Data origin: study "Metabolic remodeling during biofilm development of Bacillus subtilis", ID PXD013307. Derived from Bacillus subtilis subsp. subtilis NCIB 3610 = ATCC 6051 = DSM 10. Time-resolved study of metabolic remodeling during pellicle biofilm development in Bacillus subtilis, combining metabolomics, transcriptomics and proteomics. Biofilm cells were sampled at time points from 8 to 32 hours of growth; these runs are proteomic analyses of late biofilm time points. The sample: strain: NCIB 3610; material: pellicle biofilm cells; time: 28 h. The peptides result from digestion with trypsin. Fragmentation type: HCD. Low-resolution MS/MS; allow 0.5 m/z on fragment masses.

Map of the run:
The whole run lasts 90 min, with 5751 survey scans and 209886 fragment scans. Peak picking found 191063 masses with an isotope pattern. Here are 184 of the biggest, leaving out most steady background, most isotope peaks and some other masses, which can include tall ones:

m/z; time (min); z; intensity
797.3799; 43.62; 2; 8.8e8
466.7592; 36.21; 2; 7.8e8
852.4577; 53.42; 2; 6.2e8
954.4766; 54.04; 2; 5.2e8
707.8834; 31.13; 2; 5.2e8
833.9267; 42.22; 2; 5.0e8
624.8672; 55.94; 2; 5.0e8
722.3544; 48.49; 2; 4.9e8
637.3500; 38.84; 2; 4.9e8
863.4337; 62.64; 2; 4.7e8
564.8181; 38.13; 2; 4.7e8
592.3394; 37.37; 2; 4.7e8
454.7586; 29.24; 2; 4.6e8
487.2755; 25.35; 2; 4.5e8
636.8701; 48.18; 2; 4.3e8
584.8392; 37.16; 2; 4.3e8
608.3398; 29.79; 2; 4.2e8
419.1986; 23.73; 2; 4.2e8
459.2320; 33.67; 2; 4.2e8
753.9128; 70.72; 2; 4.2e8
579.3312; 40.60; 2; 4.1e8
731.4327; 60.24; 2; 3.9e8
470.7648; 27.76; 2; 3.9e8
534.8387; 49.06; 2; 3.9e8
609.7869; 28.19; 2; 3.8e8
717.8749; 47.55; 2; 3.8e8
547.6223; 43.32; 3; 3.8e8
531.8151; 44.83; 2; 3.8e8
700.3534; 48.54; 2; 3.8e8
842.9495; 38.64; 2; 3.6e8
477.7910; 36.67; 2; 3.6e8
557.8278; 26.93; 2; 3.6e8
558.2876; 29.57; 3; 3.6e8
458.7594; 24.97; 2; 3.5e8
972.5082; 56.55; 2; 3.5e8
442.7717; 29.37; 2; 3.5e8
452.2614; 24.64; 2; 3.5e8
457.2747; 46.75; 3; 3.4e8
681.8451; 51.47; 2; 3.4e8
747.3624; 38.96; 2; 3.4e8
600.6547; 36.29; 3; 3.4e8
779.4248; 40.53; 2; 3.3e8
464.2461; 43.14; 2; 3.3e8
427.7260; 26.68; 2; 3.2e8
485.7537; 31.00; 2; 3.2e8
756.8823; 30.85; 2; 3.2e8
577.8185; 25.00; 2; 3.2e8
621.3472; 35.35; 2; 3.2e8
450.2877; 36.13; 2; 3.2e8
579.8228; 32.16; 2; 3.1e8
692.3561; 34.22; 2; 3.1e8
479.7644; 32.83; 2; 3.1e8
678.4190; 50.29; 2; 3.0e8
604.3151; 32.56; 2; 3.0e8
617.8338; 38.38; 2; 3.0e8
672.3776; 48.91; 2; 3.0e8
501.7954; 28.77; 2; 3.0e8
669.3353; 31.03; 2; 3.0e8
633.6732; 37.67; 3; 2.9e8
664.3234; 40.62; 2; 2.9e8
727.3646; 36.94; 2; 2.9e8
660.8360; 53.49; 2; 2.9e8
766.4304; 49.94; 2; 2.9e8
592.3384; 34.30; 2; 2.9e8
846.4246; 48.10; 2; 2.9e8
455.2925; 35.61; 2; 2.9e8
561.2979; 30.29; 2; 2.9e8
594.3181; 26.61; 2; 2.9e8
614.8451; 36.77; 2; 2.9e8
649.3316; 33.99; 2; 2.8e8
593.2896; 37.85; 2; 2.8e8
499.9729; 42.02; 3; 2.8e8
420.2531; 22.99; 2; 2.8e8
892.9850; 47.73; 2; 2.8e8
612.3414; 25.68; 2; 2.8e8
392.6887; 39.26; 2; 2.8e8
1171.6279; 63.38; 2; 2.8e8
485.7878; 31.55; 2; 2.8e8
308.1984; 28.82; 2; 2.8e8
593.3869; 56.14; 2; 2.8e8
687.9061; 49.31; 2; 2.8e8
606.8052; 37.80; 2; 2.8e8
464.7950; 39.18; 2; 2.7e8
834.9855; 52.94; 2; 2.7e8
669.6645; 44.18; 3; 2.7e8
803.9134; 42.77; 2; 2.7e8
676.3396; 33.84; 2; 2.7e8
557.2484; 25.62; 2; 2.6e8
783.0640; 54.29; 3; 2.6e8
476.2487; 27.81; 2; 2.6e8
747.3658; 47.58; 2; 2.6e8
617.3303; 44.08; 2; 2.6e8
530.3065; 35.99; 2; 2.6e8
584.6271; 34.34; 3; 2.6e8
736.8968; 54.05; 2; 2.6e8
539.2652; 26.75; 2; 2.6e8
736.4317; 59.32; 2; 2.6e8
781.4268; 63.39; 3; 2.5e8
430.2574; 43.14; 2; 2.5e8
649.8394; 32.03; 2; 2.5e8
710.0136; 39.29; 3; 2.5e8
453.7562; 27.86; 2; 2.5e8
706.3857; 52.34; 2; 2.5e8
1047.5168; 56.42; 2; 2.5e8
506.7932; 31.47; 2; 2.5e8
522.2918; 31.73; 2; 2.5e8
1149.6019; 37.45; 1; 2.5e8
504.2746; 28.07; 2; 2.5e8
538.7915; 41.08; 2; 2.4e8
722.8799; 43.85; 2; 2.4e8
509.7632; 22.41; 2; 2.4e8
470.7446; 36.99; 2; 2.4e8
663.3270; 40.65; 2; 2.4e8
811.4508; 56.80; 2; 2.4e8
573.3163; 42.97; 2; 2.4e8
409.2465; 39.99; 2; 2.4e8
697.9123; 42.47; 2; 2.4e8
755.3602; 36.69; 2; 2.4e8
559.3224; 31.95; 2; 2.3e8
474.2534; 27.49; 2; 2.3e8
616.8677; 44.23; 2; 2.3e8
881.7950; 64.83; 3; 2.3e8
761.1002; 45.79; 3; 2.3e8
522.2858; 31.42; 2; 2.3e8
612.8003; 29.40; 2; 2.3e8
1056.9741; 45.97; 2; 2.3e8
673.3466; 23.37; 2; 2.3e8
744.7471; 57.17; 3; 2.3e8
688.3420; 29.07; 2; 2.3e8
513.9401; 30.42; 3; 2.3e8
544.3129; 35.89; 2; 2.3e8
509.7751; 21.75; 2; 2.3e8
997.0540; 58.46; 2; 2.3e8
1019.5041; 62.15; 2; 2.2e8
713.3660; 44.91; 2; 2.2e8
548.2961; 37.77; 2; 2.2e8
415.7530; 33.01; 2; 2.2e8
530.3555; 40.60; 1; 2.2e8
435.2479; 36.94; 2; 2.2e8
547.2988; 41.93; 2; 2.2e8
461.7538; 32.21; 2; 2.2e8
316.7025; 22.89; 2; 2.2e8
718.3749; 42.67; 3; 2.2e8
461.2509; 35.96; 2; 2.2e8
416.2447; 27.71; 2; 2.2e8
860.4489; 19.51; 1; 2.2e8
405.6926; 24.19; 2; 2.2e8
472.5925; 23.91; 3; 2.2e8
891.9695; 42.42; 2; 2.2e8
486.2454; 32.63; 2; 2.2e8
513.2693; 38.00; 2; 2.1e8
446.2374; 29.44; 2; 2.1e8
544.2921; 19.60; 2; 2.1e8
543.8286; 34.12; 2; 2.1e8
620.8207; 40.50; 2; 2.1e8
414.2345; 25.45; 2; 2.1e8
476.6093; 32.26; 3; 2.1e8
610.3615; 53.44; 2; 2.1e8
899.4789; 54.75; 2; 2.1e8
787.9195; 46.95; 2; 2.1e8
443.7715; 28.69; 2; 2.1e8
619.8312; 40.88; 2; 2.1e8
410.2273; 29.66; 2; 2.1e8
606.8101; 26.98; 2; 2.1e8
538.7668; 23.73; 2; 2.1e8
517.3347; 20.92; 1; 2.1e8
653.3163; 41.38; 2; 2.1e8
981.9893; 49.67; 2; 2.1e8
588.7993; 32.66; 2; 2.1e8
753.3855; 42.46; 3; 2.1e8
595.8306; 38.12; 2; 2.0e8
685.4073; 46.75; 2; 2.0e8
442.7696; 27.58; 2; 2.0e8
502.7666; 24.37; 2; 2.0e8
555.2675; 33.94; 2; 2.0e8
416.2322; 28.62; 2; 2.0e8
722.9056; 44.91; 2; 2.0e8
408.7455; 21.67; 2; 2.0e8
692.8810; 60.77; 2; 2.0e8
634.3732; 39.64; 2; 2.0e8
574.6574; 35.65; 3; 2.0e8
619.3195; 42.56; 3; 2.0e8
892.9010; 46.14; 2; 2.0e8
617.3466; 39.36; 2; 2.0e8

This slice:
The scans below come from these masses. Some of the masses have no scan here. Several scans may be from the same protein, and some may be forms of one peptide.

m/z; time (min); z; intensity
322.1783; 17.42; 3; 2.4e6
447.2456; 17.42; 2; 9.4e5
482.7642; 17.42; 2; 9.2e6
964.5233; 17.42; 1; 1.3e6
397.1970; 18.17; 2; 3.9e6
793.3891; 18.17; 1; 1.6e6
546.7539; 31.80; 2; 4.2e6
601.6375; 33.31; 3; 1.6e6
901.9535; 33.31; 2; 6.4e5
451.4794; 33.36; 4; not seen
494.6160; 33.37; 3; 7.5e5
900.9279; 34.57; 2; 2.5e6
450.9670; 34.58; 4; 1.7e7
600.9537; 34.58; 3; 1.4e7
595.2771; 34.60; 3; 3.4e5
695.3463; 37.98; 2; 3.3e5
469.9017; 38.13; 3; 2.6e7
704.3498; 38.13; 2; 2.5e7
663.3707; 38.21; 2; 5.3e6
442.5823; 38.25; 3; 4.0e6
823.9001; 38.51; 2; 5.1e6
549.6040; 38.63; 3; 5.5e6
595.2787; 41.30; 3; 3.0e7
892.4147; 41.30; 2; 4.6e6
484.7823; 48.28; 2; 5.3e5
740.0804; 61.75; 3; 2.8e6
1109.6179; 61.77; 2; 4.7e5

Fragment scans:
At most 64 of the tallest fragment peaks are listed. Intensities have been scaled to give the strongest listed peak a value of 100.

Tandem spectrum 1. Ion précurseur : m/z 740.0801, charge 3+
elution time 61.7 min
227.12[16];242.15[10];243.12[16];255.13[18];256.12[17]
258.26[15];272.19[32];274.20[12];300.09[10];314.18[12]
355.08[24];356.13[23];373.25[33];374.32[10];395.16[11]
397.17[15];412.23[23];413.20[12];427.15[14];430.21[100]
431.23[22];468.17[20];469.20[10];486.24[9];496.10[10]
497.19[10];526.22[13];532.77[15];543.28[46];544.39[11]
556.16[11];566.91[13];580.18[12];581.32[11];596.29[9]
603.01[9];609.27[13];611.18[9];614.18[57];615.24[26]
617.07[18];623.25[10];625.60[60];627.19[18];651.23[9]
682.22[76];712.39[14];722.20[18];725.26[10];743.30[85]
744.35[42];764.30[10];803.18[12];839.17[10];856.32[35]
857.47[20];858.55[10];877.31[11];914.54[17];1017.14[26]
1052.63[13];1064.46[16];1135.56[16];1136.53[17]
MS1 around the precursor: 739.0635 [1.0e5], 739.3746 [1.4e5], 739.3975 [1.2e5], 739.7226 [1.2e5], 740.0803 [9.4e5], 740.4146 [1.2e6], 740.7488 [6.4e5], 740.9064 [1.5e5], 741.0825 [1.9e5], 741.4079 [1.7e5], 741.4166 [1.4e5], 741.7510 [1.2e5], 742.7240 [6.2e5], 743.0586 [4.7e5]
Top candidate: SVSVLLAGHEAANLLEALGTPR
Estimated probability: 99%
Protein: Cyclo(L-leucyl-L-leucyl) synthase (yvmC, O34351)
Peaks accounted for:
- 272.19: y2
- 430.21: y4
- 543.28: y5
- 614.18: y6
- 743.30: y7
- 856.32: y8
- 274.20: b3
- 486.24: b5
- 497.19: b10++
- 1064.46: b11
- 532.77: b11++
- 1135.56: b12
- 625.60: b13++
- 682.22: b14++
- 803.18: b16++
- 255.13: y2-NH3
- 412.23: y4-H2O
- 526.22: y5-NH3
- 596.29: y6-H2O
- 468.17: b5-H2O
- 355.08: b4-H2O or y3-H2O
- 373.25: y3 or b4
- 914.54: b19-H2O++ or y18-H2O++
- 431.23: y4 M+1
- 544.39: y5 M+1
- 615.24: y6 M+1
- 744.35: y7 M+1
- 857.47: y8 M+1

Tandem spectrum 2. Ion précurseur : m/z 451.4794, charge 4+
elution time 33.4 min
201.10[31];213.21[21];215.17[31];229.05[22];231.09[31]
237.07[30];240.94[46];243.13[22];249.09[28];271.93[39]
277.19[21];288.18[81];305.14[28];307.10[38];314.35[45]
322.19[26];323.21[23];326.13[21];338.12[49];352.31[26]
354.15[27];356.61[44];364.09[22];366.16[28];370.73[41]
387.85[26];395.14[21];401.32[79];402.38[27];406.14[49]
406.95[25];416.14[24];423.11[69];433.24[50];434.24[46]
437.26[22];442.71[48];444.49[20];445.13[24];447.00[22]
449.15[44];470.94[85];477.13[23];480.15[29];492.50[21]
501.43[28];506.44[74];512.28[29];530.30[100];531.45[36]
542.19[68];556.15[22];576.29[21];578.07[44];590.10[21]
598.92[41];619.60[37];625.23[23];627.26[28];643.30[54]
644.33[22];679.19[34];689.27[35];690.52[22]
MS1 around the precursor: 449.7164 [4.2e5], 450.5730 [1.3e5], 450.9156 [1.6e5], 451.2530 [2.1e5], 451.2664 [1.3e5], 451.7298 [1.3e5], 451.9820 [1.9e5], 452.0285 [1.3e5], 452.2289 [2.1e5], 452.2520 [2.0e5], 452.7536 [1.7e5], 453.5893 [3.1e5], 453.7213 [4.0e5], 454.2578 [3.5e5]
Top candidate: RSVHFIAEALTENC(cam)R
Estimated probability: 99%
Protein: Cyclo(L-leucyl-L-leucyl) synthase (yvmC, O34351)
Peaks accounted for:
- 449.15: y3
- 578.07: y4
- 679.19: y5
- 480.15: b4
- 627.26: b5
- 370.73: b6++
- 406.14: b7++
- 470.94: b8++
- 506.44: b9++
- 326.13: b3-NH3
- 314.35: b5++ or b8+++

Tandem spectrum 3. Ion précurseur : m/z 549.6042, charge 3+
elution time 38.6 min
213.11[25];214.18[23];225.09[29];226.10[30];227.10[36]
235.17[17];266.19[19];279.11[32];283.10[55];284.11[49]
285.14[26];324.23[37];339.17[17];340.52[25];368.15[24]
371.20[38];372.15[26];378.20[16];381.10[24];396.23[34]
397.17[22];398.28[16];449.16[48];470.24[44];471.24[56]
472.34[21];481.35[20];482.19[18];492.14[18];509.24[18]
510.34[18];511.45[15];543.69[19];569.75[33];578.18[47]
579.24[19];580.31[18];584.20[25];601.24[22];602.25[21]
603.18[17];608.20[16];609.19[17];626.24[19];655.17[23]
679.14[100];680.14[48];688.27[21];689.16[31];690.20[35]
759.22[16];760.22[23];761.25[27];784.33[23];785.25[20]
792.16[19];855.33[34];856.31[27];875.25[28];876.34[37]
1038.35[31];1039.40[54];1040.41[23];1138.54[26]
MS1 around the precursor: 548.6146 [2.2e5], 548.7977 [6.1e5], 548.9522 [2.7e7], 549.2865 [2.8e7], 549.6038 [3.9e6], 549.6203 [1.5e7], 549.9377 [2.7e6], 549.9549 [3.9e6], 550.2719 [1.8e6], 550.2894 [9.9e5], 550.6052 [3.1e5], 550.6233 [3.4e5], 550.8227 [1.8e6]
Against scan 2, the neutral mass is about 156.10 Da lighter. The peaks in common include that scan's y3, y4 and y5. Shifted by that mass: scan 2's b4 to 324.23 (b3 here), b5 to 471.24 (b4 here).
Top candidate: SVHFIAEALTENC(cam)R
Estimated probability: 99%
Protein: Cyclo(L-leucyl-L-leucyl) synthase (yvmC, O34351)
Peaks accounted for:
- 449.16: y3
- 225.09: y3++
- 578.18: y4
- 679.14: y5
- 792.16: y6
- 324.23: b3
- 471.24: b4
- 584.20: b5
- 655.17: b6
- 784.33: b7
- 855.33: b8
- 543.69: parent-H2O+++
- 472.34: b4 M+1
- 579.24: y4 M+1
- 680.14: y5 M+1

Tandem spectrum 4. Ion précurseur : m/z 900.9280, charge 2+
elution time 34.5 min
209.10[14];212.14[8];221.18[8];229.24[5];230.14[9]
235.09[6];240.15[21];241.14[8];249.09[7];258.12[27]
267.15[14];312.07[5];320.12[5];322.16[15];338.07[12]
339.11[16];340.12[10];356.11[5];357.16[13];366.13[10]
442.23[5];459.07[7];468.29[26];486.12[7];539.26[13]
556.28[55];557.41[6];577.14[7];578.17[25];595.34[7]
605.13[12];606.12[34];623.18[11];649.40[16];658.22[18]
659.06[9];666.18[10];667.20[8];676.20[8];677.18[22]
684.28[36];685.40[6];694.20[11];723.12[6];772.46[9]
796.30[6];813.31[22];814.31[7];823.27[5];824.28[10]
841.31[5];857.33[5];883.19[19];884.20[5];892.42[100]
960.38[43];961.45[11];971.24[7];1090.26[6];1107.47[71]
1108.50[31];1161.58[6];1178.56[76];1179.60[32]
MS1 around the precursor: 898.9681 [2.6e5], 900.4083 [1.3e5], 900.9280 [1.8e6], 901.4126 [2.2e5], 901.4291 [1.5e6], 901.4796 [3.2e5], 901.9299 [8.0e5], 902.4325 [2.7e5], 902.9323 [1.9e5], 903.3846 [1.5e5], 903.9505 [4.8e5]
Top candidate: QEVEHAFFEQPHFR
Estimated probability: 99%
Protein: Cyclo(L-leucyl-L-leucyl) synthase (yvmC, O34351)
Peaks accounted for:
- 322.16: y2
- 556.28: y4
- 684.28: y5
- 813.31: y6
- 960.38: y7
- 1107.47: y8
- 1178.56: y9
- 658.22: y10++
- 772.46: y12++
- 258.12: b2
- 357.16: b3
- 486.12: b4
- 623.18: b5
- 694.20: b6
- 841.31: b7
- 442.23: y3-NH3
- 539.26: y4-NH3
- 796.30: y6-NH3
- 1161.58: y9-NH3
- 649.40: y10-H2O++
- 240.15: b2-H2O
- 339.11: b3-H2O
- 468.29: b4-H2O
- 605.13: b5-H2O
- 676.20: b6-H2O
- 677.18: b6-NH3
- 823.27: b7-H2O
- 824.28: b7-NH3
- 230.14: a2
- 595.34: a5
- 557.41: y4 M+1
- 685.40: y5 M+1
- 814.31: y6 M+1
- 961.45: y7 M+1
- 1108.50: y8 M+1
- 1179.60: y9 M+1

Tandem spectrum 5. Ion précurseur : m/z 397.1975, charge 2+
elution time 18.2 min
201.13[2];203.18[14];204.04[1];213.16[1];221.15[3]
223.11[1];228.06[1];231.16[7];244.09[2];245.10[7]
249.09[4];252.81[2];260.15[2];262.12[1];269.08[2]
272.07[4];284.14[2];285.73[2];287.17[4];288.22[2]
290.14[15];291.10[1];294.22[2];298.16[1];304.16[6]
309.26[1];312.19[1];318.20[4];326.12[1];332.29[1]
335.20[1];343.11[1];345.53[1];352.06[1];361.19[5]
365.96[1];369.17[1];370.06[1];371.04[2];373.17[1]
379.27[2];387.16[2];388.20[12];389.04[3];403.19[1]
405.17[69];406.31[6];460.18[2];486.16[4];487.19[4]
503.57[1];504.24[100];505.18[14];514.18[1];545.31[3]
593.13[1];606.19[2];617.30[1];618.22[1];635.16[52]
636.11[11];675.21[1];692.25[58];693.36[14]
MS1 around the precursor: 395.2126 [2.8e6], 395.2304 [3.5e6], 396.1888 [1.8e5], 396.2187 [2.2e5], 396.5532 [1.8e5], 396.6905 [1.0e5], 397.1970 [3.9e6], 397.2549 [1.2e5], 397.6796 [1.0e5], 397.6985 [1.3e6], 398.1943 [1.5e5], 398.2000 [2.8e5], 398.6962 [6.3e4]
Top candidate: TGMVTER
Estimated probability: 99%
Protein: Cyclo(L-leucyl-L-leucyl) synthase (yvmC, O34351)
Peaks accounted for:
- 304.16: y2
- 405.17: y3
- 504.24: y4
- 252.81: y4++
- 635.16: y5
- 318.20: y5++
- 692.25: y6
- 290.14: b3
- 287.17: y2-NH3
- 486.16: y4-H2O
- 487.19: y4-NH3
- 272.07: b3-H2O
- 371.04: b4-H2O
- 361.19: a4
- 406.31: y3 M+1
- 505.18: y4 M+1
- 636.11: y5 M+1
- 693.36: y6 M+1

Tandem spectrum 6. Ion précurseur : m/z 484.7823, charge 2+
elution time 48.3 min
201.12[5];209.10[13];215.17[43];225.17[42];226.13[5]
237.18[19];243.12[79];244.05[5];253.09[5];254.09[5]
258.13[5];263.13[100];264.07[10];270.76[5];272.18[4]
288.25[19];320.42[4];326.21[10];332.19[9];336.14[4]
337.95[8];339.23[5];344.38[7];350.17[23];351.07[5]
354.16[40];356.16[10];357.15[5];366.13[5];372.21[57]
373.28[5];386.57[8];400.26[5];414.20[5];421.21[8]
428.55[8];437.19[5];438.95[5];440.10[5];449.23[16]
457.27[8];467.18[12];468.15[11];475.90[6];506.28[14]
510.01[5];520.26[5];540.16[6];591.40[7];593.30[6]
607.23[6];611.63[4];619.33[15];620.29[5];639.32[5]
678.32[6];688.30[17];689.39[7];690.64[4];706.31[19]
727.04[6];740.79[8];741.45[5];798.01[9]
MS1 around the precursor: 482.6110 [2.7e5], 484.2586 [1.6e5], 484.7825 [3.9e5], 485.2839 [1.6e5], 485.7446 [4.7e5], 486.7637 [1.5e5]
Top candidate: HVLVGISPF
Estimated probability: 98%
Protein: Cyclo(L-leucyl-L-leucyl) synthase (yvmC, O34351)
Peaks accounted for:
- 263.13: y2
- 520.26: y5
- 237.18: b2
- 449.23: b4
- 225.17: b4++
- 506.28: b5
- 706.31: b7
- 354.16: b7++
- 332.19: b3-H2O
- 688.30: b7-H2O
- 209.10: a2
- 591.40: a6
- 350.17: y3 or b3
- 619.33: y6 or b6
- 689.39: b7-H2O M+1

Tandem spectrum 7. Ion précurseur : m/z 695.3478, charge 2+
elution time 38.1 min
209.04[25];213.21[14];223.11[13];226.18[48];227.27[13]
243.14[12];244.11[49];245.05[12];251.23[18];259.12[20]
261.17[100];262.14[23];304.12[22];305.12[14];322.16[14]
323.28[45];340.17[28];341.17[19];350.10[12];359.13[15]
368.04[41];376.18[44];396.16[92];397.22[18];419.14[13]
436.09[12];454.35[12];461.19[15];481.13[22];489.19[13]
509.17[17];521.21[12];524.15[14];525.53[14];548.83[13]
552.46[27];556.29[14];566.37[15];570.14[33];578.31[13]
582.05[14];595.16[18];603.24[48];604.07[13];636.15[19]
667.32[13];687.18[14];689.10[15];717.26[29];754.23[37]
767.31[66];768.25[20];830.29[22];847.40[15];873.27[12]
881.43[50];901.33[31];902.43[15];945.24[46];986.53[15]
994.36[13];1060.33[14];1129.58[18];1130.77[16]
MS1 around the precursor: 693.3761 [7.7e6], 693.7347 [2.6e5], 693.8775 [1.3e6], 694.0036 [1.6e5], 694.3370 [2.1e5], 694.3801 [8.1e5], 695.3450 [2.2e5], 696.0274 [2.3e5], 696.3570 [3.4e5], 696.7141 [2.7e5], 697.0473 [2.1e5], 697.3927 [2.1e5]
Top candidate: AIHTFS(-h2o)DFIDNK
Estimated probability: 35%
Lower-ranked matches: AIHTFSD(-h2o)FIDNK (prob. 35%); AIHT(-h2o)FSDFIDNK (prob. 20%)
Localization is not certain.
Protein: Cyclo(L-leucyl-L-leucyl) synthase (yvmC, O34351)
Peaks accounted for (first sequence):
- 261.17: y2
- 376.18: y3
- 489.19: y4
- 636.15: y5
- 603.24: y10++
- 322.16: b3
- 570.14: b5
- 754.23: b7
- 901.33: b8
- 1129.58: b10
- 243.14: y2-H2O
- 359.13: y3-NH3
- 304.12: b3-H2O
- 902.43: b8 M+1
- 1130.77: b10 M+1

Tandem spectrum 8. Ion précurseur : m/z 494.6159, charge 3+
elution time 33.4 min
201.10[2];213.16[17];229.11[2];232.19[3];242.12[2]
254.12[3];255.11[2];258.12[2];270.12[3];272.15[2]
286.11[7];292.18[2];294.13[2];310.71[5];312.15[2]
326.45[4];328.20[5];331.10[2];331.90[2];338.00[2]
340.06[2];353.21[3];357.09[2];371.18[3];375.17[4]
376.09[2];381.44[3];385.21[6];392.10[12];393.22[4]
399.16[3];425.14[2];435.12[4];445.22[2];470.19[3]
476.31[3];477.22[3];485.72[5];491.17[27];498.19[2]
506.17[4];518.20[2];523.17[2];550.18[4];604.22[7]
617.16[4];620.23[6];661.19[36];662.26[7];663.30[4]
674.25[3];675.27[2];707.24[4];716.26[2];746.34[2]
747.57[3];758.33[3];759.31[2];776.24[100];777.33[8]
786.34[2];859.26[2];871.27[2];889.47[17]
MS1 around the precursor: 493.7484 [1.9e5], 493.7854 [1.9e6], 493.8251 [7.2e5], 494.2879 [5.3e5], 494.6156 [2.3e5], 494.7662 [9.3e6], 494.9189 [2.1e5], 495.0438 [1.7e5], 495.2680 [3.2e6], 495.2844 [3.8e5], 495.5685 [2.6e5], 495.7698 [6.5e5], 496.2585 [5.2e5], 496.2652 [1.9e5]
Top candidate: unidentified

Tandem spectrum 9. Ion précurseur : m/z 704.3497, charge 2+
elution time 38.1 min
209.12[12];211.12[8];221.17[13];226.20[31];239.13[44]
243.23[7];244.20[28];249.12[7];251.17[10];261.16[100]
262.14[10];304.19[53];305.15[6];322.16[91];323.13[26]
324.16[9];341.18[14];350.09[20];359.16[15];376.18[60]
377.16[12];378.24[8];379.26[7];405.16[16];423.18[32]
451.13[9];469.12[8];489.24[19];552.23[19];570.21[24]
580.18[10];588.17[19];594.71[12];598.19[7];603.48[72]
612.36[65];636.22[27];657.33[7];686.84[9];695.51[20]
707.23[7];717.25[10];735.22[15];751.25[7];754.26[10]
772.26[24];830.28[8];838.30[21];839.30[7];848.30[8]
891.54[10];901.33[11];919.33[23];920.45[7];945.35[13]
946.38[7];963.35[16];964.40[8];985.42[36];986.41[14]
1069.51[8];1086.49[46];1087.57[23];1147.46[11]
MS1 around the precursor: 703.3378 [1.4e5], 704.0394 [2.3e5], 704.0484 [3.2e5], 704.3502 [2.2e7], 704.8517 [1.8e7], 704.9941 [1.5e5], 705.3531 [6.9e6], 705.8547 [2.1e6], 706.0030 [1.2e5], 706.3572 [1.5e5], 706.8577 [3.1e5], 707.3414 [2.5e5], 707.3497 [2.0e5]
Top candidate: AIHTFSDFIDNK
Estimated probability: 99%
Protein: Cyclo(L-leucyl-L-leucyl) synthase (yvmC, O34351)
Peaks accounted for:
- 261.16: y2
- 376.18: y3
- 489.24: y4
- 636.22: y5
- 751.25: y6
- 838.30: y7
- 985.42: y8
- 1086.49: y9
- 612.36: y10++
- 322.16: b3
- 423.18: b4
- 570.21: b5
- 657.33: b6
- 772.26: b7
- 919.33: b8
- 1147.46: b10
- 243.23: y2-H2O
- 359.16: y3-NH3
- 1069.51: y9-NH3
- 304.19: b3-H2O
- 405.16: b4-H2O
- 552.23: b5-H2O
- 754.26: b7-H2O
- 901.33: b8-H2O
- 695.51: parent-H2O++
- 377.16: y3 M+1
- 839.30: y7 M+1
- 920.45: b8 M+1
- 986.41: y8 M+1
- 1087.57: y9 M+1

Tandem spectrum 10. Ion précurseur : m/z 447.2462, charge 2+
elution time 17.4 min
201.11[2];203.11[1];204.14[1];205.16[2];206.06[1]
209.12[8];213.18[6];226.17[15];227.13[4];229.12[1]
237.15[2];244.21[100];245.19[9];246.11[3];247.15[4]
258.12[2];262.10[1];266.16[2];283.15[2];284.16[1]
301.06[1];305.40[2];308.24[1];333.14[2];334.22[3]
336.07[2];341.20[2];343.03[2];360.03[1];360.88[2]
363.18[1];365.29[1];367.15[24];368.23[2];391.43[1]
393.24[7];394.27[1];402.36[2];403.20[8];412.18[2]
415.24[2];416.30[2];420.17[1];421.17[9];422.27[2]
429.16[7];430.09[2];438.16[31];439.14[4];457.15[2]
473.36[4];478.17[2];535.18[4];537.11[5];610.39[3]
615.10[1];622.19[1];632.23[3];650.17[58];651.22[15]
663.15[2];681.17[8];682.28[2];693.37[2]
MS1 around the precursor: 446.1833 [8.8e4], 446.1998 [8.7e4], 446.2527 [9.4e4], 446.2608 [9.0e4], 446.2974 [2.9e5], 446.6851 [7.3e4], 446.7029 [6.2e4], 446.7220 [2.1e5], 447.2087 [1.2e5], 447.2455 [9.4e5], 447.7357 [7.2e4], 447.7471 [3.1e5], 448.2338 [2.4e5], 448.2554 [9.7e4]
Top candidate: LVAHGGDPK
Estimated probability: 99%
Protein: Cyclo(L-leucyl-L-leucyl) synthase (yvmC, O34351)
Peaks accounted for:
- 244.21: y2
- 237.15: y5++
- 610.39: y6
- 681.17: y7
- 213.18: b2
- 421.17: b4
- 478.17: b5
- 535.18: b6
- 650.17: b7
- 226.17: y2-H2O
- 403.20: b4-H2O
- 632.23: b7-H2O
- 393.24: a4
- 438.16: parent-H2O++
- 422.27: b4 M+1
- 651.22: b7 M+1
- 682.28: y7 M+1

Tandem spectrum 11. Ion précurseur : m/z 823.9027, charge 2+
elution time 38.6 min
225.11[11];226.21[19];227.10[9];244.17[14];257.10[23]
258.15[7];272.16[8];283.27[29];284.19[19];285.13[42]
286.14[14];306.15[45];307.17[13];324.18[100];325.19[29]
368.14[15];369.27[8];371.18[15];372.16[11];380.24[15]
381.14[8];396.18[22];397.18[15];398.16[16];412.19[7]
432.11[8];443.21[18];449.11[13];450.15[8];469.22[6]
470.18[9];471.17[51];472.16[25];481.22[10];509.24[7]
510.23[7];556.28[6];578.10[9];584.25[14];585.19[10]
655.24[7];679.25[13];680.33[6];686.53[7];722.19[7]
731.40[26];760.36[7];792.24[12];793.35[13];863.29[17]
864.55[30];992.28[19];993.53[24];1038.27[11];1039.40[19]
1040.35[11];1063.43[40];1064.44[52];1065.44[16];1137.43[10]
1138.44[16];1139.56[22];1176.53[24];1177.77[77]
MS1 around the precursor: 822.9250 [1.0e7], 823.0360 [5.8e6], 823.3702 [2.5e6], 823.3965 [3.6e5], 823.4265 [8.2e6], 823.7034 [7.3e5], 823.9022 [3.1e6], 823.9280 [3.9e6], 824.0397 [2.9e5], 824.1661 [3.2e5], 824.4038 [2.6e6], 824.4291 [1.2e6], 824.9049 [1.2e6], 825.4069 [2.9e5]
Same neutral mass as scan 3, in a different charge state and at about the same time. The peaks in common include scan 3's b3, b4, b5, b6, y3, y4, y5 and y6.
Top candidate: SVHFIAEALTENC(cam)R
Estimated probability: 99%
Protein: Cyclo(L-leucyl-L-leucyl) synthase (yvmC, O34351)
Peaks accounted for:
- 449.11: y3
- 578.10: y4
- 679.25: y5
- 792.24: y6
- 863.29: y7
- 992.28: y8
- 1063.43: y9
- 1176.53: y10
- 324.18: b3
- 471.17: b4
- 584.25: b5
- 655.24: b6
- 306.15: b3-H2O
- 443.21: a4
- 556.28: a5
- 432.11: y3-NH3 or y7++
- 680.33: y5 M+1

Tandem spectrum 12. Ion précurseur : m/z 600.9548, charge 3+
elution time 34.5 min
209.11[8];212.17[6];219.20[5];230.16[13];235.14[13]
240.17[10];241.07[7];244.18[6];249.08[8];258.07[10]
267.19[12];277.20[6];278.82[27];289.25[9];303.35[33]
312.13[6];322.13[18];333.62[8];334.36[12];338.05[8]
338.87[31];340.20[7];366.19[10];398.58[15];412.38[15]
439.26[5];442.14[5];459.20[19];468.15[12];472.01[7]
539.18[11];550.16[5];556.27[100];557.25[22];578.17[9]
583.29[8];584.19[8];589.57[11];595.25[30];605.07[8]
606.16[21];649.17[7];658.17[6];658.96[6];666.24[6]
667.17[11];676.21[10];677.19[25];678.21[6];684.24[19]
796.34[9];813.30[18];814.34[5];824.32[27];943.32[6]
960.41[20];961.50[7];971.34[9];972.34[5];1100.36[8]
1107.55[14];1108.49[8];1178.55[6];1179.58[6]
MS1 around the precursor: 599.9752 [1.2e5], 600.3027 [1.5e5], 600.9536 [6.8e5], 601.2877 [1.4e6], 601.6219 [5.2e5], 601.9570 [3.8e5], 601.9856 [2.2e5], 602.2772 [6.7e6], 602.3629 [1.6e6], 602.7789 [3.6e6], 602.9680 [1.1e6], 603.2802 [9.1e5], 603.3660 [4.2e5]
The same neutral mass as scan 4, in a different charge state and at about the same time. Recurring here: that scan's y2, y4, y5, y6, y7, y8, y9 and y10++.
Top candidate: QEVEHAFFEQPHFR
Estimated probability: 99%
Protein: Cyclo(L-leucyl-L-leucyl) synthase (yvmC, O34351)
Peaks accounted for:
- 322.13: y2
- 459.20: y3
- 556.27: y4
- 278.82: y4++
- 684.24: y5
- 813.30: y6
- 960.41: y7
- 1107.55: y8
- 1178.55: y9
- 589.57: y9++
- 658.17: y10++
- 258.07: b2
- 312.13: b5++
- 442.14: y3-NH3
- 539.18: y4-NH3
- 796.34: y6-NH3
- 340.20: b3-NH3
- 468.15: b4-H2O
- 606.16: b5-NH3
- 676.21: b6-H2O
- 677.19: b6-NH3
- 824.32: b7-NH3
- 412.38: b7-H2O++
- 971.34: b8-NH3
- 550.16: b9-H2O++
- 230.16: a2 or y3++
- 595.25: parent-H2O+++
- 557.25: y4 M+1
- 678.21: b6-NH3 M+1
- 814.34: y6 M+1
- 961.50: y7 M+1
- 972.34: b8-NH3 M+1
- 1108.49: y8 M+1

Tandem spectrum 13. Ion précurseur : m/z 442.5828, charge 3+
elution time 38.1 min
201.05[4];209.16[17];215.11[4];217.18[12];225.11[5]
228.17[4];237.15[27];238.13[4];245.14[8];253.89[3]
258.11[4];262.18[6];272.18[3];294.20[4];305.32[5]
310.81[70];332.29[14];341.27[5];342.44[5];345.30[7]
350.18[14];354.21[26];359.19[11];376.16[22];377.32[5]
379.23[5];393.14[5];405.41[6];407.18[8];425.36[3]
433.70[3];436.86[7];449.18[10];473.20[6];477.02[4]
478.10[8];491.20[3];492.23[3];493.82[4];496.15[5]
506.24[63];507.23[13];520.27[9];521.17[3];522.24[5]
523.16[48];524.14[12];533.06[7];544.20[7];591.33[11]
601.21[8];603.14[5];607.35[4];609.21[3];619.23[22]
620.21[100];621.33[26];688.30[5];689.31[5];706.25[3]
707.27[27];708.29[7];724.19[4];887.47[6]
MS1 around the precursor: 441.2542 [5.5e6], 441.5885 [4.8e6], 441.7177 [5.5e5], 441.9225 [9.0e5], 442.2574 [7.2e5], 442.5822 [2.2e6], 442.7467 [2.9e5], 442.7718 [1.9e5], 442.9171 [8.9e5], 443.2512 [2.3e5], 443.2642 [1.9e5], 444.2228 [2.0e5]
Compared with scan 6, this peptide measures about 357.18 Da heavier. The peaks in common include that scan's b2, b4 and b5. Moved by the same mass: that scan's y2 to 620.21 (y5 here).
Top candidate: HVLVGISPFNSR
Estimated probability: 99%
Protein: Cyclo(L-leucyl-L-leucyl) synthase (yvmC, O34351)
Peaks accounted for:
- 376.16: y3
- 523.16: y4
- 620.21: y5
- 707.27: y6
- 354.21: y6++
- 237.15: b2
- 350.18: b3
- 449.18: b4
- 506.24: b5
- 619.23: b6
- 359.19: y3-NH3
- 688.30: b7-H2O
- 209.16: a2
- 377.32: y3 M+1
- 507.23: b5 M+1
- 524.14: y4 M+1
- 621.33: y5 M+1
- 708.29: y6 M+1

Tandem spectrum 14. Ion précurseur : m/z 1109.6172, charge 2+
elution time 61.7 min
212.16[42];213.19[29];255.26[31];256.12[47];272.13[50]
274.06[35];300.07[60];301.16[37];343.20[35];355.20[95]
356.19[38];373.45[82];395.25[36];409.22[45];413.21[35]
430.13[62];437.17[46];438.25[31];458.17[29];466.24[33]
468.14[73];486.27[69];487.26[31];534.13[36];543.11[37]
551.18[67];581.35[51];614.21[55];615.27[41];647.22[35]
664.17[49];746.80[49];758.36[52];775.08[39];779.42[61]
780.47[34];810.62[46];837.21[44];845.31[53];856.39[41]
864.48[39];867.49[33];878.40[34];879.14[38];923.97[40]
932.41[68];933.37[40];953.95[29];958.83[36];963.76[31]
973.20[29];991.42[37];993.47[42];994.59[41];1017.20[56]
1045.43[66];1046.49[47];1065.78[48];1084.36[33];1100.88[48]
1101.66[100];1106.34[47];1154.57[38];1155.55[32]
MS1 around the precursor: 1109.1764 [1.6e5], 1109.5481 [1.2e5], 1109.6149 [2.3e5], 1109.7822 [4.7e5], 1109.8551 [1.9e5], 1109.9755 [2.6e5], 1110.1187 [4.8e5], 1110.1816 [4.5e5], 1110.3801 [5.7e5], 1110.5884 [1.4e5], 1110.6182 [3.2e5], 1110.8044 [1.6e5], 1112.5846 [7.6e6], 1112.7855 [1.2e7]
Same neutral mass as scan 1, at another charge and at about the same time. The peaks in common include scan 1's b3, b5, y2, y4, y5, y6 and y8.
Top candidate: SVSVLLAGHEAANLLEALGTPR
Estimated probability: 99%
Protein: Cyclo(L-leucyl-L-leucyl) synthase (yvmC, O34351)
Peaks accounted for:
- 272.13: y2
- 430.13: y4
- 543.11: y5
- 614.21: y6
- 856.39: y8
- 1154.57: y11
- 775.08: y15++
- 810.62: y16++
- 973.20: y19++
- 274.06: b3
- 486.27: b5
- 864.48: b9
- 993.47: b10
- 256.12: b3-H2O
- 581.35: b6-H2O
- 458.17: a5
- 1100.88: parent-H2O++
- 487.26: b5 M+1
- 1155.55: y11 M+1

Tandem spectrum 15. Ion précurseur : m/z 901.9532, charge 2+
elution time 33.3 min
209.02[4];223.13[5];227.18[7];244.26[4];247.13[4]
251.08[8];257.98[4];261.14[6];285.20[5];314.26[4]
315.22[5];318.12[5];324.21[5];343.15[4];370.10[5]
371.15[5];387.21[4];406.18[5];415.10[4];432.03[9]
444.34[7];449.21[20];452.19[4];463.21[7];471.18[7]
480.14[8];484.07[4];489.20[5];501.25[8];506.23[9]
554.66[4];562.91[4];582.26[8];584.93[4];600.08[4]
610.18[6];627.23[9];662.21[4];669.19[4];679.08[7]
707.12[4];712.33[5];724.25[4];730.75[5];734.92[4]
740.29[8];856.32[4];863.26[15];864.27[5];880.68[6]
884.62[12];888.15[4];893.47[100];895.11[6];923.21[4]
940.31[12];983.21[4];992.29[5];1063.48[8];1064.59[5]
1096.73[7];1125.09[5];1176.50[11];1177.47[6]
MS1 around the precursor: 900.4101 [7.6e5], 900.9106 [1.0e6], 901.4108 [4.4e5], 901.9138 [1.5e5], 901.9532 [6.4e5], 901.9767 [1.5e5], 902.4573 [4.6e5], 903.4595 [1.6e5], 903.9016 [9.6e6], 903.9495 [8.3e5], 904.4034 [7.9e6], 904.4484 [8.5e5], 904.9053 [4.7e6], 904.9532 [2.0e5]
Same neutral mass as scan 2, at another charge and at about the same time. Shared peaks include scan 2's b4, b5, b9++, y3 and y5.
Top candidate: RSVHFIAEALTENC(cam)R
Estimated probability: 99%
Protein: Cyclo(L-leucyl-L-leucyl) synthase (yvmC, O34351)
Peaks accounted for:
- 449.21: y3
- 679.08: y5
- 863.26: y7
- 992.29: y8
- 1063.48: y9
- 1176.50: y10
- 343.15: b3
- 480.14: b4
- 627.23: b5
- 740.29: b6
- 940.31: b8
- 506.23: b9++
- 463.21: b4-NH3
- 610.18: b5-NH3
- 315.22: a3
- 452.19: a4
- 712.33: a6
- 432.03: y3-NH3 or y7++
- 864.27: y7 M+1
- 1064.59: y9 M+1
- 1177.47: y10 M+1

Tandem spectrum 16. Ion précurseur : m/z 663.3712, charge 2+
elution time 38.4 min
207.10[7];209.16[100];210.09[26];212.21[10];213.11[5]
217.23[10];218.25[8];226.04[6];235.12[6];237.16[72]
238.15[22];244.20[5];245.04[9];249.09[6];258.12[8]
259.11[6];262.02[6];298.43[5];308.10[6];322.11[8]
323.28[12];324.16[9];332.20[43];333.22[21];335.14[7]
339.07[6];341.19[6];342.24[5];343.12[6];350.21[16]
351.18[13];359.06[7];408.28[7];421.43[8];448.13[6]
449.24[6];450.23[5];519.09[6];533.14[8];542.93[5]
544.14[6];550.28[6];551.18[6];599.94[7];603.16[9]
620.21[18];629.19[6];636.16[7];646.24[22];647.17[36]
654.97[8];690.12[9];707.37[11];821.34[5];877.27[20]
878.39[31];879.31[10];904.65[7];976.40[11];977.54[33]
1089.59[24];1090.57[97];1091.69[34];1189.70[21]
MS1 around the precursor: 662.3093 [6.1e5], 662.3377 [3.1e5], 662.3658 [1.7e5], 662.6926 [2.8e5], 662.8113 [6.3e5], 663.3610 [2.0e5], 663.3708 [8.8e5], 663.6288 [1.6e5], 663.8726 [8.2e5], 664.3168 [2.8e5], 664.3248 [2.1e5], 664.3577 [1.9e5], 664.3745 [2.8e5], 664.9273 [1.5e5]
The same neutral mass as scan 13, at another charge and at about the same time. Shared peaks include that scan's b2, b3, b4, y5 and y6.
Top candidate: HVLVGISPFNSR
Estimated probability: 99%
Protein: Cyclo(L-leucyl-L-leucyl) synthase (yvmC, O34351)
Peaks accounted for:
- 262.02: y2
- 620.21: y5
- 707.37: y6
- 976.40: y9
- 1089.59: y10
- 237.16: b2
- 350.21: b3
- 449.24: b4
- 244.20: y2-H2O
- 245.04: y2-NH3
- 359.06: y3-NH3
- 332.20: b3-H2O
- 209.16: a2
- 322.11: a3

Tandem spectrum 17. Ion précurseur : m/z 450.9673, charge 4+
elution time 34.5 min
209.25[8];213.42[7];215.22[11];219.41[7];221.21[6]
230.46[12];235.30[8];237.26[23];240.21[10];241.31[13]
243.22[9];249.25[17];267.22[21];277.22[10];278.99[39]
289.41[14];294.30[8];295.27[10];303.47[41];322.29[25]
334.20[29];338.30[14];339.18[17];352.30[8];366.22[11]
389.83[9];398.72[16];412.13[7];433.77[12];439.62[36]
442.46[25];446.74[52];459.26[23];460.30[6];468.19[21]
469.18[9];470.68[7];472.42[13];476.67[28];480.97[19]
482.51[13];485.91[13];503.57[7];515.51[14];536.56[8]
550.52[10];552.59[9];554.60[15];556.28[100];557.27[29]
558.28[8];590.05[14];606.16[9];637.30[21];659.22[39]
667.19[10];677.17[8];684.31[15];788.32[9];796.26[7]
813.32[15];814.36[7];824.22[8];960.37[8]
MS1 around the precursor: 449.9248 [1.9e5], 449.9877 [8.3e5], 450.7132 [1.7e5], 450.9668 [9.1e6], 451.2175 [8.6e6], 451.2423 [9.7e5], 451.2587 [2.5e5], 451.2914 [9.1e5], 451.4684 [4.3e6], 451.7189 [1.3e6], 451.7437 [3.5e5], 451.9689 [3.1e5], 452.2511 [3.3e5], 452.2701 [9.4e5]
The same neutral mass as scan 4, in a different charge state and at about the same time. The peaks in common include scan 4's y2, y4, y5, y6 and y7.
Top candidate: QEVEHAFFEQPHFR
Estimated probability: 99%
Protein: Cyclo(L-leucyl-L-leucyl) synthase (yvmC, O34351)
Peaks accounted for:
- 322.29: y2
- 459.26: y3
- 556.28: y4
- 278.99: y4++
- 684.31: y5
- 813.32: y6
- 960.37: y7
- 480.97: y7++
- 554.60: y8++
- 590.05: y9++
- 439.62: y10+++
- 339.18: b3-H2O
- 468.19: b4-H2O
- 412.13: b7-H2O++
- 446.74: parent-H2O++++
- 460.30: y3 M+1
- 557.27: y4 M+1
- 814.36: y6 M+1

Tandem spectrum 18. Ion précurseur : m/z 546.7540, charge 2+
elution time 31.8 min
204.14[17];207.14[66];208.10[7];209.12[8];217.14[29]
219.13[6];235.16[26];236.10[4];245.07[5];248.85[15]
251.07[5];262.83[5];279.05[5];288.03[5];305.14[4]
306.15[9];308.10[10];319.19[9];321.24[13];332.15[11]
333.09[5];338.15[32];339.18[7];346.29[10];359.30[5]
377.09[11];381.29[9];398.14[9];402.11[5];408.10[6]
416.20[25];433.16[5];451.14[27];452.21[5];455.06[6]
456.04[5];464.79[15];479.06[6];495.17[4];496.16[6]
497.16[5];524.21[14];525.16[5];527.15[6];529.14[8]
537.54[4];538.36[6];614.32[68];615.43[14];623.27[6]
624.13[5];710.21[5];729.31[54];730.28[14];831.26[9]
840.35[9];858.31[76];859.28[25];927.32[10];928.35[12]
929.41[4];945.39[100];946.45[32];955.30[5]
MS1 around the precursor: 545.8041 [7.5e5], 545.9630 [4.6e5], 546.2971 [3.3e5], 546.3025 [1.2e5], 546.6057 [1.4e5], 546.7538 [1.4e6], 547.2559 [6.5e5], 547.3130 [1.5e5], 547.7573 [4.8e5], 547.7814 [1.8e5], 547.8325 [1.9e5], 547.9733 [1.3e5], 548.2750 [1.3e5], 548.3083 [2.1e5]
Top candidate: FSEDYIYR
Estimated probability: 99%
Protein: Cyclo(L-leucyl-L-leucyl) synthase (yvmC, O34351)
Peaks accounted for:
- 338.15: y2
- 451.14: y3
- 614.32: y4
- 308.10: y4++
- 729.31: y5
- 858.31: y6
- 945.39: y7
- 235.16: b2
- 479.06: b4
- 433.16: y3-H2O
- 840.35: y6-H2O
- 928.35: y7-NH3
- 217.14: b2-H2O
- 207.14: a2
- 452.21: y3 M+1
- 615.43: y4 M+1
- 730.28: y5 M+1
- 859.28: y6 M+1
- 929.41: y7-NH3 M+1
- 946.45: y7 M+1

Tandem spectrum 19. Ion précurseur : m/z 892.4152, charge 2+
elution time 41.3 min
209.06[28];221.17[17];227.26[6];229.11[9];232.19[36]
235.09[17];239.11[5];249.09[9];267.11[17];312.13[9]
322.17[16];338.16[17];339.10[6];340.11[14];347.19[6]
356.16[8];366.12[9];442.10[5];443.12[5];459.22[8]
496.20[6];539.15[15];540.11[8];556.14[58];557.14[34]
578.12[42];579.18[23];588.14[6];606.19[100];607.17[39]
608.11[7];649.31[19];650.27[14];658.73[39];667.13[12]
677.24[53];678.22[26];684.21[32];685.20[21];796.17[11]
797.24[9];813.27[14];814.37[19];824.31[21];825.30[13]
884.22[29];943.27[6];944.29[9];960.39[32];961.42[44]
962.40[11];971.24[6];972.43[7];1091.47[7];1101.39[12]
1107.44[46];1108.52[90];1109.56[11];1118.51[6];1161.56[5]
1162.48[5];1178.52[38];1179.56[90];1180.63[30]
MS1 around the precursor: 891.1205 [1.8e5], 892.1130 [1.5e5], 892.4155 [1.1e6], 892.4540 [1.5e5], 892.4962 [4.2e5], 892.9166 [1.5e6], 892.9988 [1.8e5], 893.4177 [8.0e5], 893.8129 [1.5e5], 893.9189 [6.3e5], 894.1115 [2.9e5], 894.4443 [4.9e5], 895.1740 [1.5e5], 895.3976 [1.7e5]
Relative to scan 17, this peptide measures about 17.02 Da lighter. Shared peaks include that scan's y2, y3, y4, y5, y6 and y7.
Top candidate: (pyro)-QEVEHAFFEQPHFR
Estimated probability: 99%
Protein: Cyclo(L-leucyl-L-leucyl) synthase (yvmC, O34351)
Peaks accounted for:
- 322.17: y2
- 459.22: y3
- 556.14: y4
- 684.21: y5
- 813.27: y6
- 960.39: y7
- 1107.44: y8
- 1178.52: y9
- 658.73: y10++
- 340.11: b3
- 606.19: b5
- 677.24: b6
- 824.31: b7
- 971.24: b8
- 442.10: y3-NH3
- 539.15: y4-NH3
- 1161.56: y9-NH3
- 588.14: b5-H2O
- 312.13: a3
- 649.31: a6 or y10-H2O++
- 607.17: b5 M+1
- 678.22: b6 M+1
- 825.30: b7 M+1

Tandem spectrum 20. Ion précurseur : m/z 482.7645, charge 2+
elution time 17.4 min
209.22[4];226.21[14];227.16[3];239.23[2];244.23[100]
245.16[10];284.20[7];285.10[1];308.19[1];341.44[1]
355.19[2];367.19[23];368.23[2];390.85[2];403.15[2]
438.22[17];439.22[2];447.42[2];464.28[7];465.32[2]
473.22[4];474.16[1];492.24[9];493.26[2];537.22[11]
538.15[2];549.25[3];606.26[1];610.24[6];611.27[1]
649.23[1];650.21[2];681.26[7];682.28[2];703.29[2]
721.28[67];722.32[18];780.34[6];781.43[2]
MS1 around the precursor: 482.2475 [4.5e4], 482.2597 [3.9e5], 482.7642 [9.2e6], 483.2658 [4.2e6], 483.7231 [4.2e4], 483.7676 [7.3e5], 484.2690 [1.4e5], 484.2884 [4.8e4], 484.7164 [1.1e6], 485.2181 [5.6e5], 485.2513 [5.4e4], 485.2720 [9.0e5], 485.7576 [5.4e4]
Compared with scan 10, the neutral mass is about 71.04 Da heavier. The two peak together, so the shorter may have broken off the longer in the ion source. Shared peaks include that scan's y2, y6 and y7. Shifted by that mass: scan 10's b2 to 284.20 (b3 here), b4 to 492.24 (b5 here), b5 to 549.25 (b6 here), b6 to 606.26 (b7 here), b7 to 721.28 (b8 here).
Top candidate: ALVAHGGDPK
Estimated probability: 99%
Protein: Cyclo(L-leucyl-L-leucyl) synthase (yvmC, O34351)
Peaks accounted for:
- 244.23: y2
- 473.22: y5
- 610.24: y6
- 681.26: y7
- 780.34: y8
- 390.85: y8++
- 447.42: y9++
- 284.20: b3
- 355.19: b4
- 492.24: b5
- 549.25: b6
- 606.26: b7
- 721.28: b8
- 226.21: y2-H2O
- 438.22: y9-H2O++
- 703.29: b8-H2O
- 464.28: a5
- 493.26: b5 M+1
- 611.27: y6 M+1
- 682.28: y7 M+1
- 722.32: b8 M+1
- 781.43: y8 M+1

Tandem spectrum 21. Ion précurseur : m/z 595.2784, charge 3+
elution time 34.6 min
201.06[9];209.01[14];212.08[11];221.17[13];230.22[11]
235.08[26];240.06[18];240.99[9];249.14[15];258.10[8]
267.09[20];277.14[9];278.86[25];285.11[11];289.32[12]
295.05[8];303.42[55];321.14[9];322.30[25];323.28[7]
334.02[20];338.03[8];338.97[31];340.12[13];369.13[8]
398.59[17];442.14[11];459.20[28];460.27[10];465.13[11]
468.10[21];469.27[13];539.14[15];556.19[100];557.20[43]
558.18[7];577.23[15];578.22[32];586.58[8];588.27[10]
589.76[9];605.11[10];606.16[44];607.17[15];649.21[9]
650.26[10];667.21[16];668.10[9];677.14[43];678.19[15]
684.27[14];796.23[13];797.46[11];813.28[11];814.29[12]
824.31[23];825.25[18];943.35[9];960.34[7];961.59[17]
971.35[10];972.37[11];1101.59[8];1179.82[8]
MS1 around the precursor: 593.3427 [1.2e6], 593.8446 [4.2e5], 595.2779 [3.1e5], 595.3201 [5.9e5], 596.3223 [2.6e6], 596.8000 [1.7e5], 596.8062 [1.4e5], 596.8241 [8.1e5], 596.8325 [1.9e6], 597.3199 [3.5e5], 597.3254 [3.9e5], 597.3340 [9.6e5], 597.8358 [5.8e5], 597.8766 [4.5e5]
Same neutral mass as scan 19, at another charge, but 7 min earlier. The peaks in common include that scan's b6, b7, b8, y3, y4, y5, y6 and y7.
Top candidate: (pyro)-QEVEHAFFEQPHFR
Estimated probability: 99%
Protein: Cyclo(L-leucyl-L-leucyl) synthase (yvmC, O34351)
Peaks accounted for:
- 459.20: y3
- 230.22: y3++
- 556.19: y4
- 684.27: y5
- 813.28: y6
- 960.34: y7
- 589.76: y9++
- 606.16: b5
- 303.42: b5++
- 677.14: b6
- 338.97: b6++
- 824.31: b7
- 971.35: b8
- 442.14: y3-NH3
- 588.27: b5-H2O
- 578.22: a5
- 649.21: a6 or y10-H2O++
- 943.35: y7-NH3 or a8
- 460.27: y3 M+1
- 557.20: y4 M+1
- 607.17: b5 M+1
- 678.19: b6 M+1

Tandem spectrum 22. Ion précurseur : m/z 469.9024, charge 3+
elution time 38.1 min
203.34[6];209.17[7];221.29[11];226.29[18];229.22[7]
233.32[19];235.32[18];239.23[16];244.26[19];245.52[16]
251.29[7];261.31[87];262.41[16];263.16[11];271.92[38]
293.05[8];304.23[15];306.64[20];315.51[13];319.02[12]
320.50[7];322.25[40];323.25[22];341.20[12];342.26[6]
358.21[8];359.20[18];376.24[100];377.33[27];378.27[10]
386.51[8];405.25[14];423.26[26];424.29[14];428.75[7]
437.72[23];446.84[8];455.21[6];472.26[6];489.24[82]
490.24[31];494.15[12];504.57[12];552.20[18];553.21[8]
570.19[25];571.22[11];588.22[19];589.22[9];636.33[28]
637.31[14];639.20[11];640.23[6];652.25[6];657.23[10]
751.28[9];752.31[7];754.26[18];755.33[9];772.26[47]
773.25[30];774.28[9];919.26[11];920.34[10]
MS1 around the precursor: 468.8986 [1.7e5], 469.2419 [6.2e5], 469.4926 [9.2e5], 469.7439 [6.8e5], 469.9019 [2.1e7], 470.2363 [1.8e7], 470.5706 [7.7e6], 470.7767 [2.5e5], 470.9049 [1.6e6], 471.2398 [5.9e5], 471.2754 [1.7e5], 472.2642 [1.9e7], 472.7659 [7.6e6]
Same neutral mass as scan 9, in a different charge state and at about the same time. The peaks in common include scan 9's b6, b7, b8, y2, y3, y4, y5 and y6.
Top candidate: AIHTFSDFIDNK
Estimated probability: 99%
Protein: Cyclo(L-leucyl-L-leucyl) synthase (yvmC, O34351)
Peaks accounted for:
- 261.31: y2
- 376.24: y3
- 489.24: y4
- 636.33: y5
- 751.28: y6
- 322.25: b3
- 423.26: b4
- 570.19: b5
- 657.23: b6
- 772.26: b7
- 919.26: b8
- 358.21: y3-H2O
- 359.20: y3-NH3
- 472.26: y4-NH3
- 304.23: b3-H2O
- 405.25: b4-H2O
- 377.33: y3 M+1
- 490.24: y4 M+1
- 571.22: b5 M+1
- 637.31: y5 M+1
- 773.25: b7 M+1

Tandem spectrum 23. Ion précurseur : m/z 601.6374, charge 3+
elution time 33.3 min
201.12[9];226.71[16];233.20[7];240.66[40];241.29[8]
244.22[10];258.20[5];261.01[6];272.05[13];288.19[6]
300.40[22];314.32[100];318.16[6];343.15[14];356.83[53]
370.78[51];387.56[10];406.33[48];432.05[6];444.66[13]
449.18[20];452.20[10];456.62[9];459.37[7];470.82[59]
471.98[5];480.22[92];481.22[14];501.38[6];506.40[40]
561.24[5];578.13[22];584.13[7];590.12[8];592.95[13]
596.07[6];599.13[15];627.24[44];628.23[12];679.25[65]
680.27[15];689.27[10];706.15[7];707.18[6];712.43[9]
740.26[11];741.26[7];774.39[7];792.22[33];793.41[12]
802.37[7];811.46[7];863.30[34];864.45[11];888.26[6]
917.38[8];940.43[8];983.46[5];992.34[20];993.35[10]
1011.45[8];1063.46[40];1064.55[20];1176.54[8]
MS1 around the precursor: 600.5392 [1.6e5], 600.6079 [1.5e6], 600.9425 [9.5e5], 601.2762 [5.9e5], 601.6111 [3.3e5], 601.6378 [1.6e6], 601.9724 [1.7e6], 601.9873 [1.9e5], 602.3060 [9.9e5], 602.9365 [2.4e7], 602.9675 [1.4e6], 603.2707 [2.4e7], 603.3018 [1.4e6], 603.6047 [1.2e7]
The same neutral mass as scan 15, at another charge and at about the same time. The peaks in common include scan 15's b8, b9++, y3, y5, y7, y8, y9 and y10.
Top candidate: RSVHFIAEALTENC(cam)R
Estimated probability: 99%
Protein: Cyclo(L-leucyl-L-leucyl) synthase (yvmC, O34351)
Peaks accounted for:
- 449.18: y3
- 578.13: y4
- 679.25: y5
- 792.22: y6
- 863.30: y7
- 992.34: y8
- 1063.46: y9
- 1176.54: y10
- 244.22: b2
- 343.15: b3
- 480.22: b4
- 240.66: b4++
- 627.24: b5
- 740.26: b6
- 370.78: b6++
- 811.46: b7
- 406.33: b7++
- 940.43: b8
- 470.82: b8++
- 1011.45: b9
- 506.40: b9++
- 561.24: y4-NH3
- 774.39: y6-H2O
- 314.32: b5++ or b8+++
- 452.20: a4 or b12+++
- 481.22: b4 M+1
- 628.23: b5 M+1
- 680.27: y5 M+1
- 864.45: y7 M+1
- 993.35: y8 M+1
- 1064.55: y9 M+1

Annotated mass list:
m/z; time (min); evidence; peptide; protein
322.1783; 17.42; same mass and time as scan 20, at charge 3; ALVAHGGDPK; yvmC
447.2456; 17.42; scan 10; LVAHGGDPK; yvmC
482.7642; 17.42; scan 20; ALVAHGGDPK; yvmC
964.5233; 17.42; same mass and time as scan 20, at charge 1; ALVAHGGDPK; yvmC
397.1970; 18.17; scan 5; TGMVTER; yvmC
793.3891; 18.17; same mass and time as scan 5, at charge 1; TGMVTER; yvmC
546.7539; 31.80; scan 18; FSEDYIYR; yvmC
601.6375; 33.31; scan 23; RSVHFIAEALTENC(cam)R; yvmC
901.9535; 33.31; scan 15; RSVHFIAEALTENC(cam)R; yvmC
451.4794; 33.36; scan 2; RSVHFIAEALTENC(cam)R; yvmC
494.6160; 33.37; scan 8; unlabelled; -
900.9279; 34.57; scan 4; QEVEHAFFEQPHFR; yvmC
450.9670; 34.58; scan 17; QEVEHAFFEQPHFR; yvmC
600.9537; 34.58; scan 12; QEVEHAFFEQPHFR; yvmC
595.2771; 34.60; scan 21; (pyro)-QEVEHAFFEQPHFR; yvmC
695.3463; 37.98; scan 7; AIHTFS(-h2o)DFIDNK (site uncertain); yvmC
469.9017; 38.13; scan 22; AIHTFSDFIDNK; yvmC
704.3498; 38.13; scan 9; AIHTFSDFIDNK; yvmC
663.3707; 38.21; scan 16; HVLVGISPFNSR; yvmC
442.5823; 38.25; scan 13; HVLVGISPFNSR; yvmC
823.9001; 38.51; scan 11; SVHFIAEALTENC(cam)R; yvmC
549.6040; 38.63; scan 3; SVHFIAEALTENC(cam)R; yvmC
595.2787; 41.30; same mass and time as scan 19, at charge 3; (pyro)-QEVEHAFFEQPHFR; yvmC
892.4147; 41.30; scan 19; (pyro)-QEVEHAFFEQPHFR; yvmC
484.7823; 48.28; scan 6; HVLVGISPF; yvmC
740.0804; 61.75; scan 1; SVSVLLAGHEAANLLEALGTPR; yvmC
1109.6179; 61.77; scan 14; SVSVLLAGHEAANLLEALGTPR; yvmC

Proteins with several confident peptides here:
- Scans 1, 2, 3, 4, 5, 6, 7, 9, 10, 11, 12, 13, 14, 15, 16, 17, 18, 19, 20, 21, 22 and 23: 11 peptides of Cyclo(L-leucyl-L-leucyl) synthase (yvmC, O34351). These scans cover residues 2-23, 31-50, 61-82, 103-124 and 131-144 of its 248 residues.